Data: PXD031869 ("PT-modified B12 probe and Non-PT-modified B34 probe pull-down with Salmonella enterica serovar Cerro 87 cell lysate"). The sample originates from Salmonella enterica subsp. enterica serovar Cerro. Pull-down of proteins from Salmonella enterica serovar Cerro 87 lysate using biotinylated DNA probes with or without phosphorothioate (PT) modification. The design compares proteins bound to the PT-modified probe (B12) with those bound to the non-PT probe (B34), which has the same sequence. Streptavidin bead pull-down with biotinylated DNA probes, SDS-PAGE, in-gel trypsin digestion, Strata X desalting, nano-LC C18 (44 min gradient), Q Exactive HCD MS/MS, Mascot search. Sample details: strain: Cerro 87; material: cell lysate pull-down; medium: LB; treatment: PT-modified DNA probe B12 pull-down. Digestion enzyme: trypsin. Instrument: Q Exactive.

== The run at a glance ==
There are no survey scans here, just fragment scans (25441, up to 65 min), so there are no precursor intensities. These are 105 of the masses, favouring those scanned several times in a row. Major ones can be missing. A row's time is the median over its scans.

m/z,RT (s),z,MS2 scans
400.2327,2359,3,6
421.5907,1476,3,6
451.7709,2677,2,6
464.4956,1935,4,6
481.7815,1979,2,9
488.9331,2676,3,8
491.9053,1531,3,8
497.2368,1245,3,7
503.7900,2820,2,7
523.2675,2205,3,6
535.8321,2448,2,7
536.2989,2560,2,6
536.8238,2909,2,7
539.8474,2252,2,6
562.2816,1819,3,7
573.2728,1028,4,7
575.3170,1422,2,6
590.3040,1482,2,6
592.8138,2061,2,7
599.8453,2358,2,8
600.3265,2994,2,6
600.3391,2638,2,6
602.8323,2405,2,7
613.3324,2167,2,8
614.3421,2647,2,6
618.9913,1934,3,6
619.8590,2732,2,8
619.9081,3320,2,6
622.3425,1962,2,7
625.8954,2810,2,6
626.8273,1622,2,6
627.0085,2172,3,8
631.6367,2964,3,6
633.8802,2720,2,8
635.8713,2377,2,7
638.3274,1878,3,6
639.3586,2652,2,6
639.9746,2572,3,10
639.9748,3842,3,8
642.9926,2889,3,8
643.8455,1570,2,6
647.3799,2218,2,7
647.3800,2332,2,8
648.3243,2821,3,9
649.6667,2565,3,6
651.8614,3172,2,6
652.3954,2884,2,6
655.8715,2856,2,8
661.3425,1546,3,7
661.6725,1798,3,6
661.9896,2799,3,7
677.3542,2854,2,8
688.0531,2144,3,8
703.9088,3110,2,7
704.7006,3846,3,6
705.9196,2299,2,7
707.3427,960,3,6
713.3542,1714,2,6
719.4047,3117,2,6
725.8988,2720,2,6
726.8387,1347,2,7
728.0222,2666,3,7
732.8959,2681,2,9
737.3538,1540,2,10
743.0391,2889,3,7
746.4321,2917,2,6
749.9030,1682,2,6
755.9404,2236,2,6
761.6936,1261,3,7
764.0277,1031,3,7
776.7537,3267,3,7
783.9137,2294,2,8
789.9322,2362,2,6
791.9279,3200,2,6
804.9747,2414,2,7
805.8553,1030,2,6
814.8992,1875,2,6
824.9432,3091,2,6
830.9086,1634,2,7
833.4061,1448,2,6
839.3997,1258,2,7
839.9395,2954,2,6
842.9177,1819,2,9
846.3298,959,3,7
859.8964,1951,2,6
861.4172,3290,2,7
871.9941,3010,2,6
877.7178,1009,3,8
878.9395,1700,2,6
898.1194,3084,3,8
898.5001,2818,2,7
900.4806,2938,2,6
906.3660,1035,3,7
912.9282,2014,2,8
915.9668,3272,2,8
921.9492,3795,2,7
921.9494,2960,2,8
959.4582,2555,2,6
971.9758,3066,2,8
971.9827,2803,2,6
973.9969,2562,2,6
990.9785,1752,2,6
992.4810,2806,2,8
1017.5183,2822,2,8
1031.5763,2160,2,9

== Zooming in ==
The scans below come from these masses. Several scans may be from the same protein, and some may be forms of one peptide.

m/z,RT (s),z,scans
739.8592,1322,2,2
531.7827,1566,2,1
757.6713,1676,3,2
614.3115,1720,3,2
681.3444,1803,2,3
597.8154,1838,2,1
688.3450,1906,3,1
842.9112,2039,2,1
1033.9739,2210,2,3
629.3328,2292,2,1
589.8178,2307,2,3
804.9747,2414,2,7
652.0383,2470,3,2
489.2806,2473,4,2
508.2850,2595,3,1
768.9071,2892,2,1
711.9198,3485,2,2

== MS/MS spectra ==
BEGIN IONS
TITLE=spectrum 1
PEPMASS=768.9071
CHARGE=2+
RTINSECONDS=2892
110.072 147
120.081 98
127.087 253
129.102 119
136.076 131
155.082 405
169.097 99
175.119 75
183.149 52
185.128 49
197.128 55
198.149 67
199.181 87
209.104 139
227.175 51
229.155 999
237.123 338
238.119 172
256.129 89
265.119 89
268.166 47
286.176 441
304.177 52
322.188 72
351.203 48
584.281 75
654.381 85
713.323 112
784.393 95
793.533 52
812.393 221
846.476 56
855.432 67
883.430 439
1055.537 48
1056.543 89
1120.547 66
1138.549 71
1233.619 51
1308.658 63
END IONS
Peak assignments:
  229.155 y(2) +PL
  286.176 y(3) +G
  654.381 y(7)
  209.104 b(2) +HA
  322.188 b(3) +L
  584.281 b(5) +FD
  713.323 b(6) +E
  812.393 b(7) +V
  883.430 b(8) +A
  1138.549 b(11) +PAS
  1308.658 b(13) +IG
  268.166 y(3)-H2O
  304.177 b(3)-H2O
  1120.547 b(11)-H2O
  1233.619 b(12)-H2O
  784.393 a(7)
  855.432 a(8)
  127.087 int. GP-CO
  155.082 int. GP
  169.097 int. AP
  185.128 int. AL
  238.119 int. PAS-H2O
  256.129 int. PAS
  110.072 H immonium
  120.081 F immonium
Rank 1: HALFDEVAPASIGPL
Confidence: confident

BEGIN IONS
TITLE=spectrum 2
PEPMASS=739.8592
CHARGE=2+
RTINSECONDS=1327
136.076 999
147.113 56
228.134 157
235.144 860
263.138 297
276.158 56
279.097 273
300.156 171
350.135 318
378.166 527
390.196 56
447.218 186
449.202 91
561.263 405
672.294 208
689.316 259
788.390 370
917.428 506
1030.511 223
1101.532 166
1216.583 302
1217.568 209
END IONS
Peak assignments:
  147.113 y(1) +K
  276.158 y(2) +E
  390.196 y(3) +N
  447.218 y(4) +G
  561.263 y(5) +N
  689.316 y(6) +Q
  788.390 y(7) +V
  917.428 y(8) +E
  1030.511 y(9) +L
  1101.532 y(10) +A
  1216.583 y(11) +D
  263.138 b(2) +VY
  378.166 b(3) +D
  449.202 b(4) +A
  672.294 y(6)-NH3
  235.144 a(2)
  228.134 int. VQ
  279.097 int. YD
  300.156 int. DAL
  350.135 int. YDA
  136.076 Y immonium
Rank 1: VYDALEVQNGNEK
Confidence: confident

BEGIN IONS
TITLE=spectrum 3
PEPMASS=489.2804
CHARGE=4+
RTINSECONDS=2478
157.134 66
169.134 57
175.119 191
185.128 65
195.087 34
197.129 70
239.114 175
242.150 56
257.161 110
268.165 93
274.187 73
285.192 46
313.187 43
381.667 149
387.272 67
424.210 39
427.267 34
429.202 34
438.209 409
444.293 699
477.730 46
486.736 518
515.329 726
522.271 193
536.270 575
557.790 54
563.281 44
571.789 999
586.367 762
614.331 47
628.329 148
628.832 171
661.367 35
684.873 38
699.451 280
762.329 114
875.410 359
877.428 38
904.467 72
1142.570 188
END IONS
Peak assignments:
  175.119 y(1) +R
  274.187 y(2) +V
  387.272 y(3) +L
  444.293 y(4) +G
  515.329 y(5) +A
  586.367 y(6) +A
  699.451 y(7) +L
  239.114 b(2) +TH
  762.329 b(6)
  381.667 b(6)^2
  875.410 b(7) +L
  438.209 b(7)^2
  486.736 b(8)^2 +P
  536.270 b(9)^2 +V
  1142.570 b(10) +A
  571.789 b(10)^2
  628.329 b(11)^2 +I
  684.873 b(12)^2 +L
  257.161 y(2)-NH3
  427.267 y(4)-NH3
  429.202 b(7)-H2O^2
  477.730 b(8)-H2O^2
  563.281 b(10)-NH3^2
  157.134 int. AI-CO
  169.134 int. PV-CO
  185.128 int. AI
  197.129 int. PV
  242.150 int. AGL
  268.165 int. PVA
  313.187 int. LAAG
  628.832 b(11)^2+i
Rank 1: THHRDDLPVAILAAGLVR
Confidence: confident

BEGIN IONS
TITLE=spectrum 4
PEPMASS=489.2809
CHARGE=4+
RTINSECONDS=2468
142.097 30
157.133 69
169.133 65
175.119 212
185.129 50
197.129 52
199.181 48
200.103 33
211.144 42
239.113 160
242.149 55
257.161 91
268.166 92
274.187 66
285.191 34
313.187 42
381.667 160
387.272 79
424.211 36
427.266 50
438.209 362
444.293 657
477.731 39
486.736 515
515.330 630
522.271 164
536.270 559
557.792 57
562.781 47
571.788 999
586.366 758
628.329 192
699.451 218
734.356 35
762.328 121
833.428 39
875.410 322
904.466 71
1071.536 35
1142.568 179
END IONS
Same precursor as scan 3 and at about the same time. Shared peaks include that scan's b(11)^2, y(1), y(2), y(3), y(4), y(5), y(6) and y(7).
Peak assignments:
  175.119 y(1) +R
  274.187 y(2) +V
  387.272 y(3) +L
  444.293 y(4) +G
  515.330 y(5) +A
  586.366 y(6) +A
  699.451 y(7) +L
  239.113 b(2) +TH
  762.328 b(6)
  381.667 b(6)^2
  875.410 b(7) +L
  438.209 b(7)^2
  486.736 b(8)^2 +P
  1071.536 b(9) +V
  536.270 b(9)^2
  1142.568 b(10) +A
  571.788 b(10)^2
  628.329 b(11)^2 +I
  257.161 y(2)-NH3
  427.266 y(4)-NH3
  477.731 b(8)-H2O^2
  562.781 b(10)-H2O^2
  157.133 int. AI-CO
  169.133 int. PV-CO
  185.129 int. AI
  197.129 int. PV
  200.103 int. AAG
  211.144 int. LP
  242.149 int. AGL
  268.166 int. PVA
  313.187 int. LAAG
Rank 1: THHRDDLPVAILAAGLVR
Confidence: confident

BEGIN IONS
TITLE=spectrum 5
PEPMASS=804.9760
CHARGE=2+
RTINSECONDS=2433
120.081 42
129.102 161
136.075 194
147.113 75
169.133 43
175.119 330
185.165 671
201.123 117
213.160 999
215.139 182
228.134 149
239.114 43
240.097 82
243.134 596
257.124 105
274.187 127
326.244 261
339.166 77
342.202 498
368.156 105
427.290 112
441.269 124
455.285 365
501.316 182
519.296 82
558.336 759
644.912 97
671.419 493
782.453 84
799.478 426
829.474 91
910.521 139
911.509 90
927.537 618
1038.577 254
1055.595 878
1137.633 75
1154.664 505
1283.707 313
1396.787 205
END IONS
Peak assignments:
  175.119 y(1) +R
  274.187 y(2) +V
  501.316 y(5) +GGI
  558.336 y(6) +G
  671.419 y(7) +L
  799.478 y(8) +Q
  927.537 y(9) +Q
  1055.595 y(10) +Q
  1154.664 y(11) +V
  1283.707 y(12) +E
  1396.787 y(13) +L
  213.160 b(2) +LV
  326.244 b(3) +L
  455.285 b(4) +E
  782.453 y(8)-NH3
  1038.577 y(10)-NH3
  1137.633 y(11)-NH3
  185.165 a(2)
  427.290 a(4)
  215.139 int. LE-CO
  228.134 int. VQ
  243.134 int. LE
  257.124 int. QQ
  342.202 int. VLE
  441.269 int. VLEV
Rank 1: LVLEVQQQLGGGIVR
Confidence: confident

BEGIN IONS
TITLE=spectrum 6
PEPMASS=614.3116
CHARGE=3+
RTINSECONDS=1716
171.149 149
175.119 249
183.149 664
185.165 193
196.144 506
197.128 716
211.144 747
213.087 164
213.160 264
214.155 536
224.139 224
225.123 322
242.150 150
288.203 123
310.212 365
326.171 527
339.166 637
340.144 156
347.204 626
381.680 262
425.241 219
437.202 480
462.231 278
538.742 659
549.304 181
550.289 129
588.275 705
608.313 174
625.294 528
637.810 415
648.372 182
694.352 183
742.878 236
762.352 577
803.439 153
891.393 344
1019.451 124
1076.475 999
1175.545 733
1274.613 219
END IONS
Peak assignments:
  175.119 y(1) +R
  347.204 y(3) +TA
  462.231 y(4) +D
  625.294 y(5) +Y
  762.352 y(6) +H
  381.680 y(6)^2
  891.393 y(7) +E
  1019.451 y(8) +Q
  1076.475 y(9) +G
  538.742 y(9)^2
  1175.545 y(10) +V
  588.275 y(10)^2
  1274.613 y(11) +V
  637.810 y(11)^2
  694.352 y(12)^2 +L
  742.878 y(13)^2 +P
  242.150 b(2) +QL
  224.139 b(2)-H2O
  225.123 b(2)-NH3
  339.166 b(3)-H2O
  437.202 b(4)-NH3
  549.304 b(5)-H2O
  550.289 b(5)-NH3
  648.372 b(6)-H2O
  214.155 a(2)
  608.313 precursor-H2O^3
  183.149 int. PL-CO
  185.165 int. LV-CO
  211.144 int. PL
  213.087 int. DP
  213.160 int. LV
  310.212 int. PLV
  326.171 int. LDP
  425.241 int. DPLV
Rank 1: QLDPLVVGQEHYDTAR
Confidence: confident

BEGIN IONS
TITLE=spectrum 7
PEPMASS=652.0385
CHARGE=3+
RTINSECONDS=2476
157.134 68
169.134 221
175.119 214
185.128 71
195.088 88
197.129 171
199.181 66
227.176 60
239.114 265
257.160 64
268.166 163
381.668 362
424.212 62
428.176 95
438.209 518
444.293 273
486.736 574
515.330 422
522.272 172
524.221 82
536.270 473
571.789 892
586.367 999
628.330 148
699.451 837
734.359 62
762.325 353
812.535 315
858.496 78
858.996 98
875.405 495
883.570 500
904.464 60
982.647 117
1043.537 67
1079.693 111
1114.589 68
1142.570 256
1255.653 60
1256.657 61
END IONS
The same neutral mass as scan 4, at another charge and at about the same time. Shared peaks include that scan's b(10), b(10)^2, b(11)^2, y(1), y(4), y(5), y(6) and y(7).
Peak assignments:
  175.119 y(1) +R
  444.293 y(4) +GLV
  515.330 y(5) +A
  586.367 y(6) +A
  699.451 y(7) +L
  812.535 y(8) +I
  883.570 y(9) +A
  982.647 y(10) +V
  1079.693 y(11) +P
  858.496 y(16)^2
  239.114 b(2) +TH
  762.325 b(6)
  381.668 b(6)^2
  875.405 b(7) +L
  438.209 b(7)^2
  486.736 b(8)^2 +P
  536.270 b(9)^2 +V
  1142.570 b(10) +A
  571.789 b(10)^2
  1255.653 b(11) +I
  628.330 b(11)^2
  257.160 y(2)-NH3
  157.134 int. AI-CO
  169.134 int. PV-CO
  185.128 int. AI
  197.129 int. PV
  199.181 int. IL-CO
  227.176 int. IL
  268.166 int. PVA
  524.221 int. HRDD
  858.996 y(16)^2+i
  1256.657 b(11)+i
Rank 1: THHRDDLPVAILAAGLVR
Confidence: confident

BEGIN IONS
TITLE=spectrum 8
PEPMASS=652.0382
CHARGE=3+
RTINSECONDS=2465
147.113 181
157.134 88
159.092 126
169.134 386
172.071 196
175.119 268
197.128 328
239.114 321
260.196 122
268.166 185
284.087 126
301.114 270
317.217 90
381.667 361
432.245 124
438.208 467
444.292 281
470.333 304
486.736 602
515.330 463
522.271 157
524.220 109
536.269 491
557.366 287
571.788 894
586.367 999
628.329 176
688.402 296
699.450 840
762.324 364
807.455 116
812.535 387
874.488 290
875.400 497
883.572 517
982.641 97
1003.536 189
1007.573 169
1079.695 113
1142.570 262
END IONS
The same neutral mass as scan 3, in a different charge state and at about the same time. Recurring here: that scan's b(10), b(10)^2, b(11)^2, y(1), y(4), y(5), y(6) and y(7).
Peak assignments:
  175.119 y(1) +R
  444.292 y(4) +GLV
  515.330 y(5) +A
  586.367 y(6) +A
  699.450 y(7) +L
  812.535 y(8) +I
  883.572 y(9) +A
  982.641 y(10) +V
  1079.695 y(11) +P
  239.114 b(2) +TH
  762.324 b(6)
  381.667 b(6)^2
  438.208 b(7)^2 +L
  486.736 b(8)^2 +P
  536.269 b(9)^2 +V
  1142.570 b(10) +A
  571.788 b(10)^2
  628.329 b(11)^2 +I
  169.134 int. PV-CO
  197.128 int. PV
  268.166 int. PVA
  524.220 int. HRDD
Rank 1: THHRDDLPVAILAAGLVR
Confidence: confident

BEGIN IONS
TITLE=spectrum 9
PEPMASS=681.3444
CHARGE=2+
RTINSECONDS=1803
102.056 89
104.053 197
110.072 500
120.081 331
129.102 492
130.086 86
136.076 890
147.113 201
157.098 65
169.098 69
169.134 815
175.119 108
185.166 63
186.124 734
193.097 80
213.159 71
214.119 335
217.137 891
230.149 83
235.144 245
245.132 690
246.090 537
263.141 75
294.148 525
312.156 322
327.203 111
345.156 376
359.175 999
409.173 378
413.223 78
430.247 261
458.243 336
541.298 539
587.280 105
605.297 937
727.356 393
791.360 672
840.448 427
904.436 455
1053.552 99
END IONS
Peak assignments:
  147.113 y(1) +K
  294.148 y(2) +M[Oxidation]
  409.173 y(3) +D
  605.297 y(5) +PV
  791.360 y(7) +GE
  904.436 y(8) +L
  245.132 b(2) +IM
  359.175 b(3) +N
  458.243 b(4) +V
  129.102 y(1)-H2O
  130.086 y(1)-NH3
  230.149 y(2)-CH4SO
  541.298 y(5)-CH4SO
  587.280 y(5)-H2O
  840.448 y(8)-CH4SO
  1053.552 y(10)-CH4SO
  217.137 a(2)
  430.247 a(4)
  185.166 int. VL-CO
  186.124 int. NV-CO
  213.159 int. VL
  214.119 int. NV
  246.090 int. MN
  312.156 int. PVD
  327.203 int. NVL
  345.156 int. MNV
  102.056 E immonium
  104.053 M immonium
Rank 1: IMNVLGEPVDM[Oxidation]K
Confidence: confident

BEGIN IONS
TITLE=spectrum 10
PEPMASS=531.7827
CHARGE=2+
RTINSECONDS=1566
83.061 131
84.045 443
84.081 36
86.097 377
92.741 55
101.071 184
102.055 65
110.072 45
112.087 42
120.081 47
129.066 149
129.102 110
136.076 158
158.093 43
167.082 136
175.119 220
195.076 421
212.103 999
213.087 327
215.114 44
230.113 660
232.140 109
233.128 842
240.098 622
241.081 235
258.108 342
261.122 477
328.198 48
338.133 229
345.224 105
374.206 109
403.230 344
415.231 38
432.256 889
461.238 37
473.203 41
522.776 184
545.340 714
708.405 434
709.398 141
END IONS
Peak assignments:
  175.119 y(1) +R
  232.140 y(2) +G
  345.224 y(3) +L
  432.256 y(4) +S
  545.340 y(5) +I
  708.405 y(6) +Y
  403.230 y(7)^2 +P
  258.108 b(2) +QE
  158.093 y(1)-NH3
  215.114 y(2)-NH3
  328.198 y(3)-NH3
  415.231 y(4)-NH3
  240.098 b(2)-H2O
  241.081 b(2)-NH3
  338.133 b(3)-NH3
  101.071 a(1)
  230.113 a(2)
  522.776 precursor-H2O^2
  233.128 int. PY-CO
  261.122 int. PY
  374.206 int. PYI
  461.238 int. PYIS
  84.045 E-H2O immonium
  86.097 L/I immonium
  102.055 E immonium
  112.087 R-NH3 immonium
  136.076 Y immonium
Rank 1: QEPYISLGR
Confidence: confident

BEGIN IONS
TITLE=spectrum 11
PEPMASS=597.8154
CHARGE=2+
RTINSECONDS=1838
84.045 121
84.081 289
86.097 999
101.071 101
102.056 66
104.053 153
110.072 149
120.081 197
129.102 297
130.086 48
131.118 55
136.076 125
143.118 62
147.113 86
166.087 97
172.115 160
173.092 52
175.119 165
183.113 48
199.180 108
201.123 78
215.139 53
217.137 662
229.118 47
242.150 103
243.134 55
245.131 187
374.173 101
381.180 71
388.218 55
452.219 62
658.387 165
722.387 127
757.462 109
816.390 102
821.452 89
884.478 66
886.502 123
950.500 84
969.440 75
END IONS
Peak assignments:
  175.119 y(1) +R
  722.387 y(6)
  821.452 y(7) +V
  950.500 y(8) +E
  245.131 b(2) +ML
  374.173 b(3) +E
  658.387 y(6)-CH4SO
  886.502 y(8)-CH4SO
  217.137 a(2)
  201.123 int. EV-CO
  215.139 int. TI
  229.118 int. EV
  243.134 int. LE
  84.045 E-H2O immonium
  86.097 L/I immonium
  102.056 E immonium
  104.053 M immonium
Rank 1: MLEVSVM[Oxidation]TIR
Confidence: fairly confident

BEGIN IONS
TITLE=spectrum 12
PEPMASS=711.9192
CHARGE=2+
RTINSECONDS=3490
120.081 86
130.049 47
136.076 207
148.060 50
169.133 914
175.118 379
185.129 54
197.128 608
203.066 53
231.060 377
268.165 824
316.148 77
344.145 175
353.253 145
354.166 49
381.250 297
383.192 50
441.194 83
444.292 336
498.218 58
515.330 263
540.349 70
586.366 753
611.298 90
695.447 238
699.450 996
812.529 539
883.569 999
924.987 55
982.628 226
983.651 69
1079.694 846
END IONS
Relative to scan 3, the neutral mass is about 531.27 Da lighter. The peaks in common include that scan's y(1), y(4), y(5), y(6) and y(7). Moved by the same mass: scan 3's b(6) to 231.060 (b(2) here), b(7) to 344.145 (b(3) here), b(10) to 611.298 (b(6) here).
Peak assignments:
  175.118 y(1) +R
  444.292 y(4) +GLV
  515.330 y(5) +A
  586.366 y(6) +A
  699.450 y(7) +L
  812.529 y(8) +I
  883.569 y(9) +A
  982.628 y(10) +V
  1079.694 y(11) +P
  540.349 y(11)^2
  231.060 b(2) +DD
  344.145 b(3) +L
  441.194 b(4) +P
  611.298 b(6) +VA
  203.066 a(2)
  316.148 a(3)
  169.133 int. PV-CO
  185.129 int. AI
  197.128 int. PV
  268.165 int. PVA
  381.250 int. LPVA
Rank 1: DDLPVAILAAGLVR
Confidence: confident

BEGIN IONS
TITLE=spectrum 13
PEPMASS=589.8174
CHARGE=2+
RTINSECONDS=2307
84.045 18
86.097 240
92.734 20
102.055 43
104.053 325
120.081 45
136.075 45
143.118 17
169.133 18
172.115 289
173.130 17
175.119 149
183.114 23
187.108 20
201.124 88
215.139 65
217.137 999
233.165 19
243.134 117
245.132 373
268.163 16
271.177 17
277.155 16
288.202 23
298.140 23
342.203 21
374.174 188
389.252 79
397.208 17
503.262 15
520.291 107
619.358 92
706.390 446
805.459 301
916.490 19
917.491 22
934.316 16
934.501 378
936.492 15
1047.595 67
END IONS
Relative to scan 11, this peptide measures about 16.00 Da lighter. Shared peaks include that scan's b(2), b(3) and y(1). Moved by the same mass: scan 11's y(6) to 706.390, y(7) to 805.459, y(8) to 934.501.
Peak assignments:
  175.119 y(1) +R
  288.202 y(2) +I
  389.252 y(3) +T
  520.291 y(4) +M
  619.358 y(5) +V
  706.390 y(6) +S
  805.459 y(7) +V
  934.501 y(8) +E
  1047.595 y(9) +L
  245.132 b(2) +ML
  374.174 b(3) +E
  271.177 y(2)-NH3
  503.262 y(4)-NH3
  916.490 y(8)-H2O
  217.137 a(2)
  187.108 int. VS
  215.139 int. TI
  243.134 int. LE
  342.203 int. LEV
  84.045 E-H2O immonium
  86.097 L/I immonium
  102.055 E immonium
  104.053 M immonium
  917.491 y(8)-H2O+i
Rank 1: MLEVSVMTIR
Confidence: confident

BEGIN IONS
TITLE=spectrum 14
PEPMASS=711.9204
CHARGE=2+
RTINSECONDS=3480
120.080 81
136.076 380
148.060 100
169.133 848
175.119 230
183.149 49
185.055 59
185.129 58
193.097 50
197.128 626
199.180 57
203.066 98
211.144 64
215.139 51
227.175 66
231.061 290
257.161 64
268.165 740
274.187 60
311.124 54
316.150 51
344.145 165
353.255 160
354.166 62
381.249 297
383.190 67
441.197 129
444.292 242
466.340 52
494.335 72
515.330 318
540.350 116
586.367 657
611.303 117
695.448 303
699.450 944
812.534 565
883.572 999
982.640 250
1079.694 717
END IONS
The same precursor as scan 12 and at about the same time. The peaks in common include scan 12's y(5), y(6), y(7), y(8), y(9), y(10), y(11) and y(11)^2.
Peak assignments:
  175.119 y(1) +R
  274.187 y(2) +V
  444.292 y(4) +GL
  515.330 y(5) +A
  586.367 y(6) +A
  699.450 y(7) +L
  812.534 y(8) +I
  883.572 y(9) +A
  982.640 y(10) +V
  1079.694 y(11) +P
  540.350 y(11)^2
  231.061 b(2) +DD
  344.145 b(3) +L
  441.197 b(4) +P
  611.303 b(6) +VA
  257.161 y(2)-NH3
  203.066 a(2)
  316.150 a(3)
  169.133 int. PV-CO
  183.149 int. LP-CO
  185.129 int. AI
  197.128 int. PV
  199.180 int. IL-CO
  211.144 int. LP
  227.175 int. IL
  268.165 int. PVA
  381.249 int. LPVA
  494.335 int. PVAIL
Rank 1: DDLPVAILAAGLVR
Confidence: confident

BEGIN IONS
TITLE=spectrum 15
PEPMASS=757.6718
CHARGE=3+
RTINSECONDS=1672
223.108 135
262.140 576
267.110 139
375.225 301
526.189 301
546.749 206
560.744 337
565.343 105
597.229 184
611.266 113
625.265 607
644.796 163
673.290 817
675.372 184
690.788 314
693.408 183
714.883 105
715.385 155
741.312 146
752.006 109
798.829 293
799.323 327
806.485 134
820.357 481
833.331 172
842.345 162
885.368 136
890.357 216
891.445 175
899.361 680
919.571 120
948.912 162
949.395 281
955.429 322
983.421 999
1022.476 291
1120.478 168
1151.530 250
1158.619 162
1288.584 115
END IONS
Peak assignments:
  262.140 y(2) +DK
  375.225 y(3) +I
  675.372 y(6) +SNV
  891.445 y(8) +TD
  1022.476 y(9) +M
  1151.530 y(10) +E
  1288.584 y(11) +H
  644.796 y(11)^2
  673.290 b(6)
  820.357 b(7) +F
  983.421 b(8) +Y
  1120.478 b(9) +H
  560.744 b(9)^2
  625.265 b(10)^2 +E
  690.788 b(11)^2 +M
  741.312 b(12)^2 +T
  798.829 b(13)^2 +D
  842.345 b(14)^2 +S
  899.361 b(15)^2 +N
  833.331 b(14)-H2O^2
  890.357 b(15)-H2O^2
  955.429 a(8)
  752.006 precursor-NH3^3
  267.110 int. HE
Rank 1: TREGNDFYHEMTDSNVIDK
Confidence: confident

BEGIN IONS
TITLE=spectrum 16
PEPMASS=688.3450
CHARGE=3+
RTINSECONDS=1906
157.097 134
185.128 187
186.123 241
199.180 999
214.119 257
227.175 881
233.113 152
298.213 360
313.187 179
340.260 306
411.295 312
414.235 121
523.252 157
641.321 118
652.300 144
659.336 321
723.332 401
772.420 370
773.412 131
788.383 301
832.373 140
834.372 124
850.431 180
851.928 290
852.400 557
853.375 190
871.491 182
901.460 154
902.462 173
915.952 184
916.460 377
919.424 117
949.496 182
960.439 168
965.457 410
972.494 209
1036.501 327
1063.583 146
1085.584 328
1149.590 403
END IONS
Peak assignments: nothing assigned
Rank 1: unidentified
Several fragments fit a peptide of similar m/z: IILALEAEQM[Oxidation]TK [z=2] - b(2) 227.175, b(3) 340.260, b(4) 411.295, y(4) 523.252, y(5) 652.300, y(6) 723.332, y(8) 965.457, y(9) 1036.501

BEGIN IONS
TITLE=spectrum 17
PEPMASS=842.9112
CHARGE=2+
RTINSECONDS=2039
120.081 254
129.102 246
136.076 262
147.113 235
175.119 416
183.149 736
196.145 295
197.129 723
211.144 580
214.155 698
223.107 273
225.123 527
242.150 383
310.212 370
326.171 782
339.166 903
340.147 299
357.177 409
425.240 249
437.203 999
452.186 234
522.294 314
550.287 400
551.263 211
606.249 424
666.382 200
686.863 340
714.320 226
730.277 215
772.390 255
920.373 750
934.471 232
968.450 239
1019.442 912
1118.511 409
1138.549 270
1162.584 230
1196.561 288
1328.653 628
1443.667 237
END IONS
Against scan 6, this peptide measures about 156.11 Da lighter. Recurring here: that scan's b(2). Shifted by that mass: that scan's y(6) to 606.249 (y(5) here), y(9) to 920.373 (y(8) here), y(10) to 1019.442 (y(9) here), y(11) to 1118.511 (y(10) here).
Peak assignments:
  606.249 y(5)
  920.373 y(8) +GQE
  1019.442 y(9) +V
  1118.511 y(10) +V
  1328.653 y(12) +PL
  1443.667 y(13) +D
  242.150 b(2) +QL
  357.177 b(3) +D
  666.382 b(6) +PLV
  225.123 b(2)-NH3
  339.166 b(3)-H2O
  340.147 b(3)-NH3
  437.203 b(4)-NH3
  550.287 b(5)-NH3
  214.155 a(2)
  183.149 int. PL-CO
  211.144 int. PL
  310.212 int. PLV
  326.171 int. LDP
  425.240 int. DPLV
  452.186 int. GQEH
  136.076 Y immonium
Rank 1: QLDPLVVGQEHYDTA
Confidence: fairly confident

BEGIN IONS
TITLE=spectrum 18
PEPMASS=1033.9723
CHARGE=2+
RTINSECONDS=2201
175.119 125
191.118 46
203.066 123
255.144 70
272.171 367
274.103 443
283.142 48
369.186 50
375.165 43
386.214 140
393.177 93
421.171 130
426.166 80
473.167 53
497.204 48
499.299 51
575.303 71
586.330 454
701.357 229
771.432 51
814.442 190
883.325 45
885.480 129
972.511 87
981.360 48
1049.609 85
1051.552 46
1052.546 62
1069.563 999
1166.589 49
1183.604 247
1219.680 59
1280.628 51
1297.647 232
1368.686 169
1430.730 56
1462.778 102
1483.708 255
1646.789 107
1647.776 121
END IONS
Peak assignments:
  175.119 y(1) +R
  272.171 y(2) +P
  386.214 y(3) +N
  499.299 y(4) +L
  586.330 y(5) +S
  701.357 y(6) +D
  814.442 y(7) +L
  885.480 y(8) +A
  972.511 y(9) +S
  1069.563 y(10) +P
  1183.604 y(11) +N
  1297.647 y(12) +N
  1368.686 y(13) +A
  1483.708 y(14) +D
  1646.789 y(15) +Y
  203.066 b(2) +SD
  274.103 b(3) +A
  421.171 b(4) +F
  255.144 y(2)-NH3
  369.186 y(3)-NH3
  1051.552 y(10)-H2O
  1052.546 y(10)-NH3
  1166.589 y(11)-NH3
  1280.628 y(12)-NH3
  981.360 b(9)-NH3
  393.177 a(4)
  426.166 int. FYD
  497.204 int. DAFY
Rank 1: SDAFYDANNPSALDSLNPR
Confidence: confident

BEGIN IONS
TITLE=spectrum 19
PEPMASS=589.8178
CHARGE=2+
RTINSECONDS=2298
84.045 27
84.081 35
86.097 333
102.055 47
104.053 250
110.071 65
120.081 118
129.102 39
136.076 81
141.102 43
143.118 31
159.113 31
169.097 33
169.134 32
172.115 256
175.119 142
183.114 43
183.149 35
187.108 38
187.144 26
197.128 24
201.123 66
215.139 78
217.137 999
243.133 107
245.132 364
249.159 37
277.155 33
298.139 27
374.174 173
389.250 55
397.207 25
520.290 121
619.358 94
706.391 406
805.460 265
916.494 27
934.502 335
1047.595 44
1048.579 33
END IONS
The same precursor as scan 13 and at about the same time. Shared peaks include that scan's y(1), y(3), y(4), y(5), y(6), y(7), y(8) and y(9).
Peak assignments:
  175.119 y(1) +R
  389.250 y(3) +TI
  520.290 y(4) +M
  619.358 y(5) +V
  706.391 y(6) +S
  805.460 y(7) +V
  934.502 y(8) +E
  1047.595 y(9) +L
  245.132 b(2) +ML
  374.174 b(3) +E
  916.494 y(8)-H2O
  217.137 a(2)
  159.113 int. VS-CO
  169.097 int. VS-H2O
  187.108 int. VS
  187.144 int. TI-CO
  197.128 int. TI-H2O
  215.139 int. TI
  243.133 int. LE
  84.045 E-H2O immonium
  86.097 L/I immonium
  102.055 E immonium
  104.053 M immonium
Rank 1: MLEVSVMTIR
Confidence: confident

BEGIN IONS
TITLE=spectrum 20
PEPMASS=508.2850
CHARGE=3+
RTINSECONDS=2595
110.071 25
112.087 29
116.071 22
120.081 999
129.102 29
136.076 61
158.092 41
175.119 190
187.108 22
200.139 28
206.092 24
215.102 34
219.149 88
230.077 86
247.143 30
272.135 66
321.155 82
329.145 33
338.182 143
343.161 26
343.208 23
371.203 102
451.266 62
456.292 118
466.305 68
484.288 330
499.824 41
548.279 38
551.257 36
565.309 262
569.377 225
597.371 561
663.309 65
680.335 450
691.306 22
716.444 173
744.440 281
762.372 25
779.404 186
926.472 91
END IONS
Peak assignments:
  175.119 y(1) +R
  338.182 y(2) +Y
  451.266 y(3) +I
  565.309 y(4) +N
  680.335 y(5) +D
  779.404 y(6) +V
  926.472 y(7) +F
  272.135 b(2) +RD
  371.203 b(3) +V
  484.288 b(4) +L
  597.371 b(5) +L
  744.440 b(6) +F
  158.092 y(1)-NH3
  321.155 y(2)-NH3
  548.279 y(4)-NH3
  663.309 y(5)-NH3
  762.372 y(6)-NH3
  343.208 a(3)
  456.292 a(4)
  569.377 a(5)
  716.444 a(6)
  187.108 int. DV-CO
  215.102 int. DV
  219.149 int. FV-CO
  230.077 int. DN
  247.143 int. FV
  329.145 int. VDN
  343.161 int. DNI
  112.087 R-NH3 immonium
  120.081 F immonium
  136.076 Y immonium
Rank 1: RDVLLFVDNIYR
Confidence: confident

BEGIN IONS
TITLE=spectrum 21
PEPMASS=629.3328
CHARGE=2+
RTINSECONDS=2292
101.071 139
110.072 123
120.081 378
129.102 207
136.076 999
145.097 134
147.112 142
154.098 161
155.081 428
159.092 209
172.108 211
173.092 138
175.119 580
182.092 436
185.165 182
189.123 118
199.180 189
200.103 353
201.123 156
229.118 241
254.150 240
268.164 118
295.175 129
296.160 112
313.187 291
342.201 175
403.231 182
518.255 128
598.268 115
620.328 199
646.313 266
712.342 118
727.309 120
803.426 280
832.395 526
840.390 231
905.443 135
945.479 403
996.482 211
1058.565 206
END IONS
Peak assignments:
  175.119 y(1) +R
  403.231 y(3) +LD
  518.255 y(4) +D
  646.313 y(5) +Q
  832.395 y(6) +W
  945.479 y(7) +L
  1058.565 y(8) +I
  200.103 b(2) +QA
  313.187 b(3) +I
  182.092 b(2)-H2O
  295.175 b(3)-H2O
  296.160 b(3)-NH3
  101.071 a(1)
  172.108 a(2)
  620.328 precursor-H2O^2
  201.123 int. DL-CO
  229.118 int. DL
  159.092 W immonium
Rank 1: QAILWQDLDR
Confidence: confident

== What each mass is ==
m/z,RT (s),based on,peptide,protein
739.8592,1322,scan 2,VYDALEVQNGNEK,atpD
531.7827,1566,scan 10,QEPYISLGR,cmoM
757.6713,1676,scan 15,TREGNDFYHEMTDSNVIDK,atpD
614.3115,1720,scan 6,QLDPLVVGQEHYDTAR,atpD
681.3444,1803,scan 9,IMNVLGEPVDM[Oxidation]K,atpD
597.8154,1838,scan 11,MLEVSVM[Oxidation]TIR,DeoR family transcriptional regulator (A0A2T9Q3G4)
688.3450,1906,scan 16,unknown,-
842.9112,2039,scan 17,QLDPLVVGQEHYDTA,atpD
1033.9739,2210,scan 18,SDAFYDANNPSALDSLNPR,DeoR family transcriptional regulator (A0A2T9Q3G4)
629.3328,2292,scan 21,QAILWQDLDR,cmoM
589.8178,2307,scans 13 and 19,MLEVSVMTIR,DeoR family transcriptional regulator (A0A2T9Q3G4)
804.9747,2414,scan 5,LVLEVQQQLGGGIVR,atpD
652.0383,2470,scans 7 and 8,THHRDDLPVAILAAGLVR,DeoR family transcriptional regulator (A0A2T9Q3G4)
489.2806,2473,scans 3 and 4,THHRDDLPVAILAAGLVR,DeoR family transcriptional regulator (A0A2T9Q3G4)
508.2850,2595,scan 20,RDVLLFVDNIYR,atpD
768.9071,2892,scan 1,HALFDEVAPASIGPL,DeoR family transcriptional regulator (A0A2T9Q3G4)
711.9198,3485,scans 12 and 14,DDLPVAILAAGLVR,DeoR family transcriptional regulator (A0A2T9Q3G4)

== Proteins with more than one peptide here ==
- Scans 1, 3, 4, 7, 8, 11, 12, 13, 14, 18 and 19: 5 peptides of DeoR family transcriptional regulator (A6E75_21895, A0A2T9Q3G4). These scans cover residues 30-39, 77-94, 152-170 and 212-226 of its 261 residues.
- Scans 2, 5, 6, 9, 15, 17 and 20: 7 peptides of ATP synthase subunit beta (atpD, Q7CPE2). These scans cover residues 26-53, 88-99, 184-202, 236-247 and 344-359 of its 460 residues.
- Scans 10 and 21: 2 peptides of tRNA 5-carboxymethoxyuridine methyltransferase (cmoM, A0A2T9Q5Y9). These scans cover residues 27-36 and 238-246 of its 267 residues.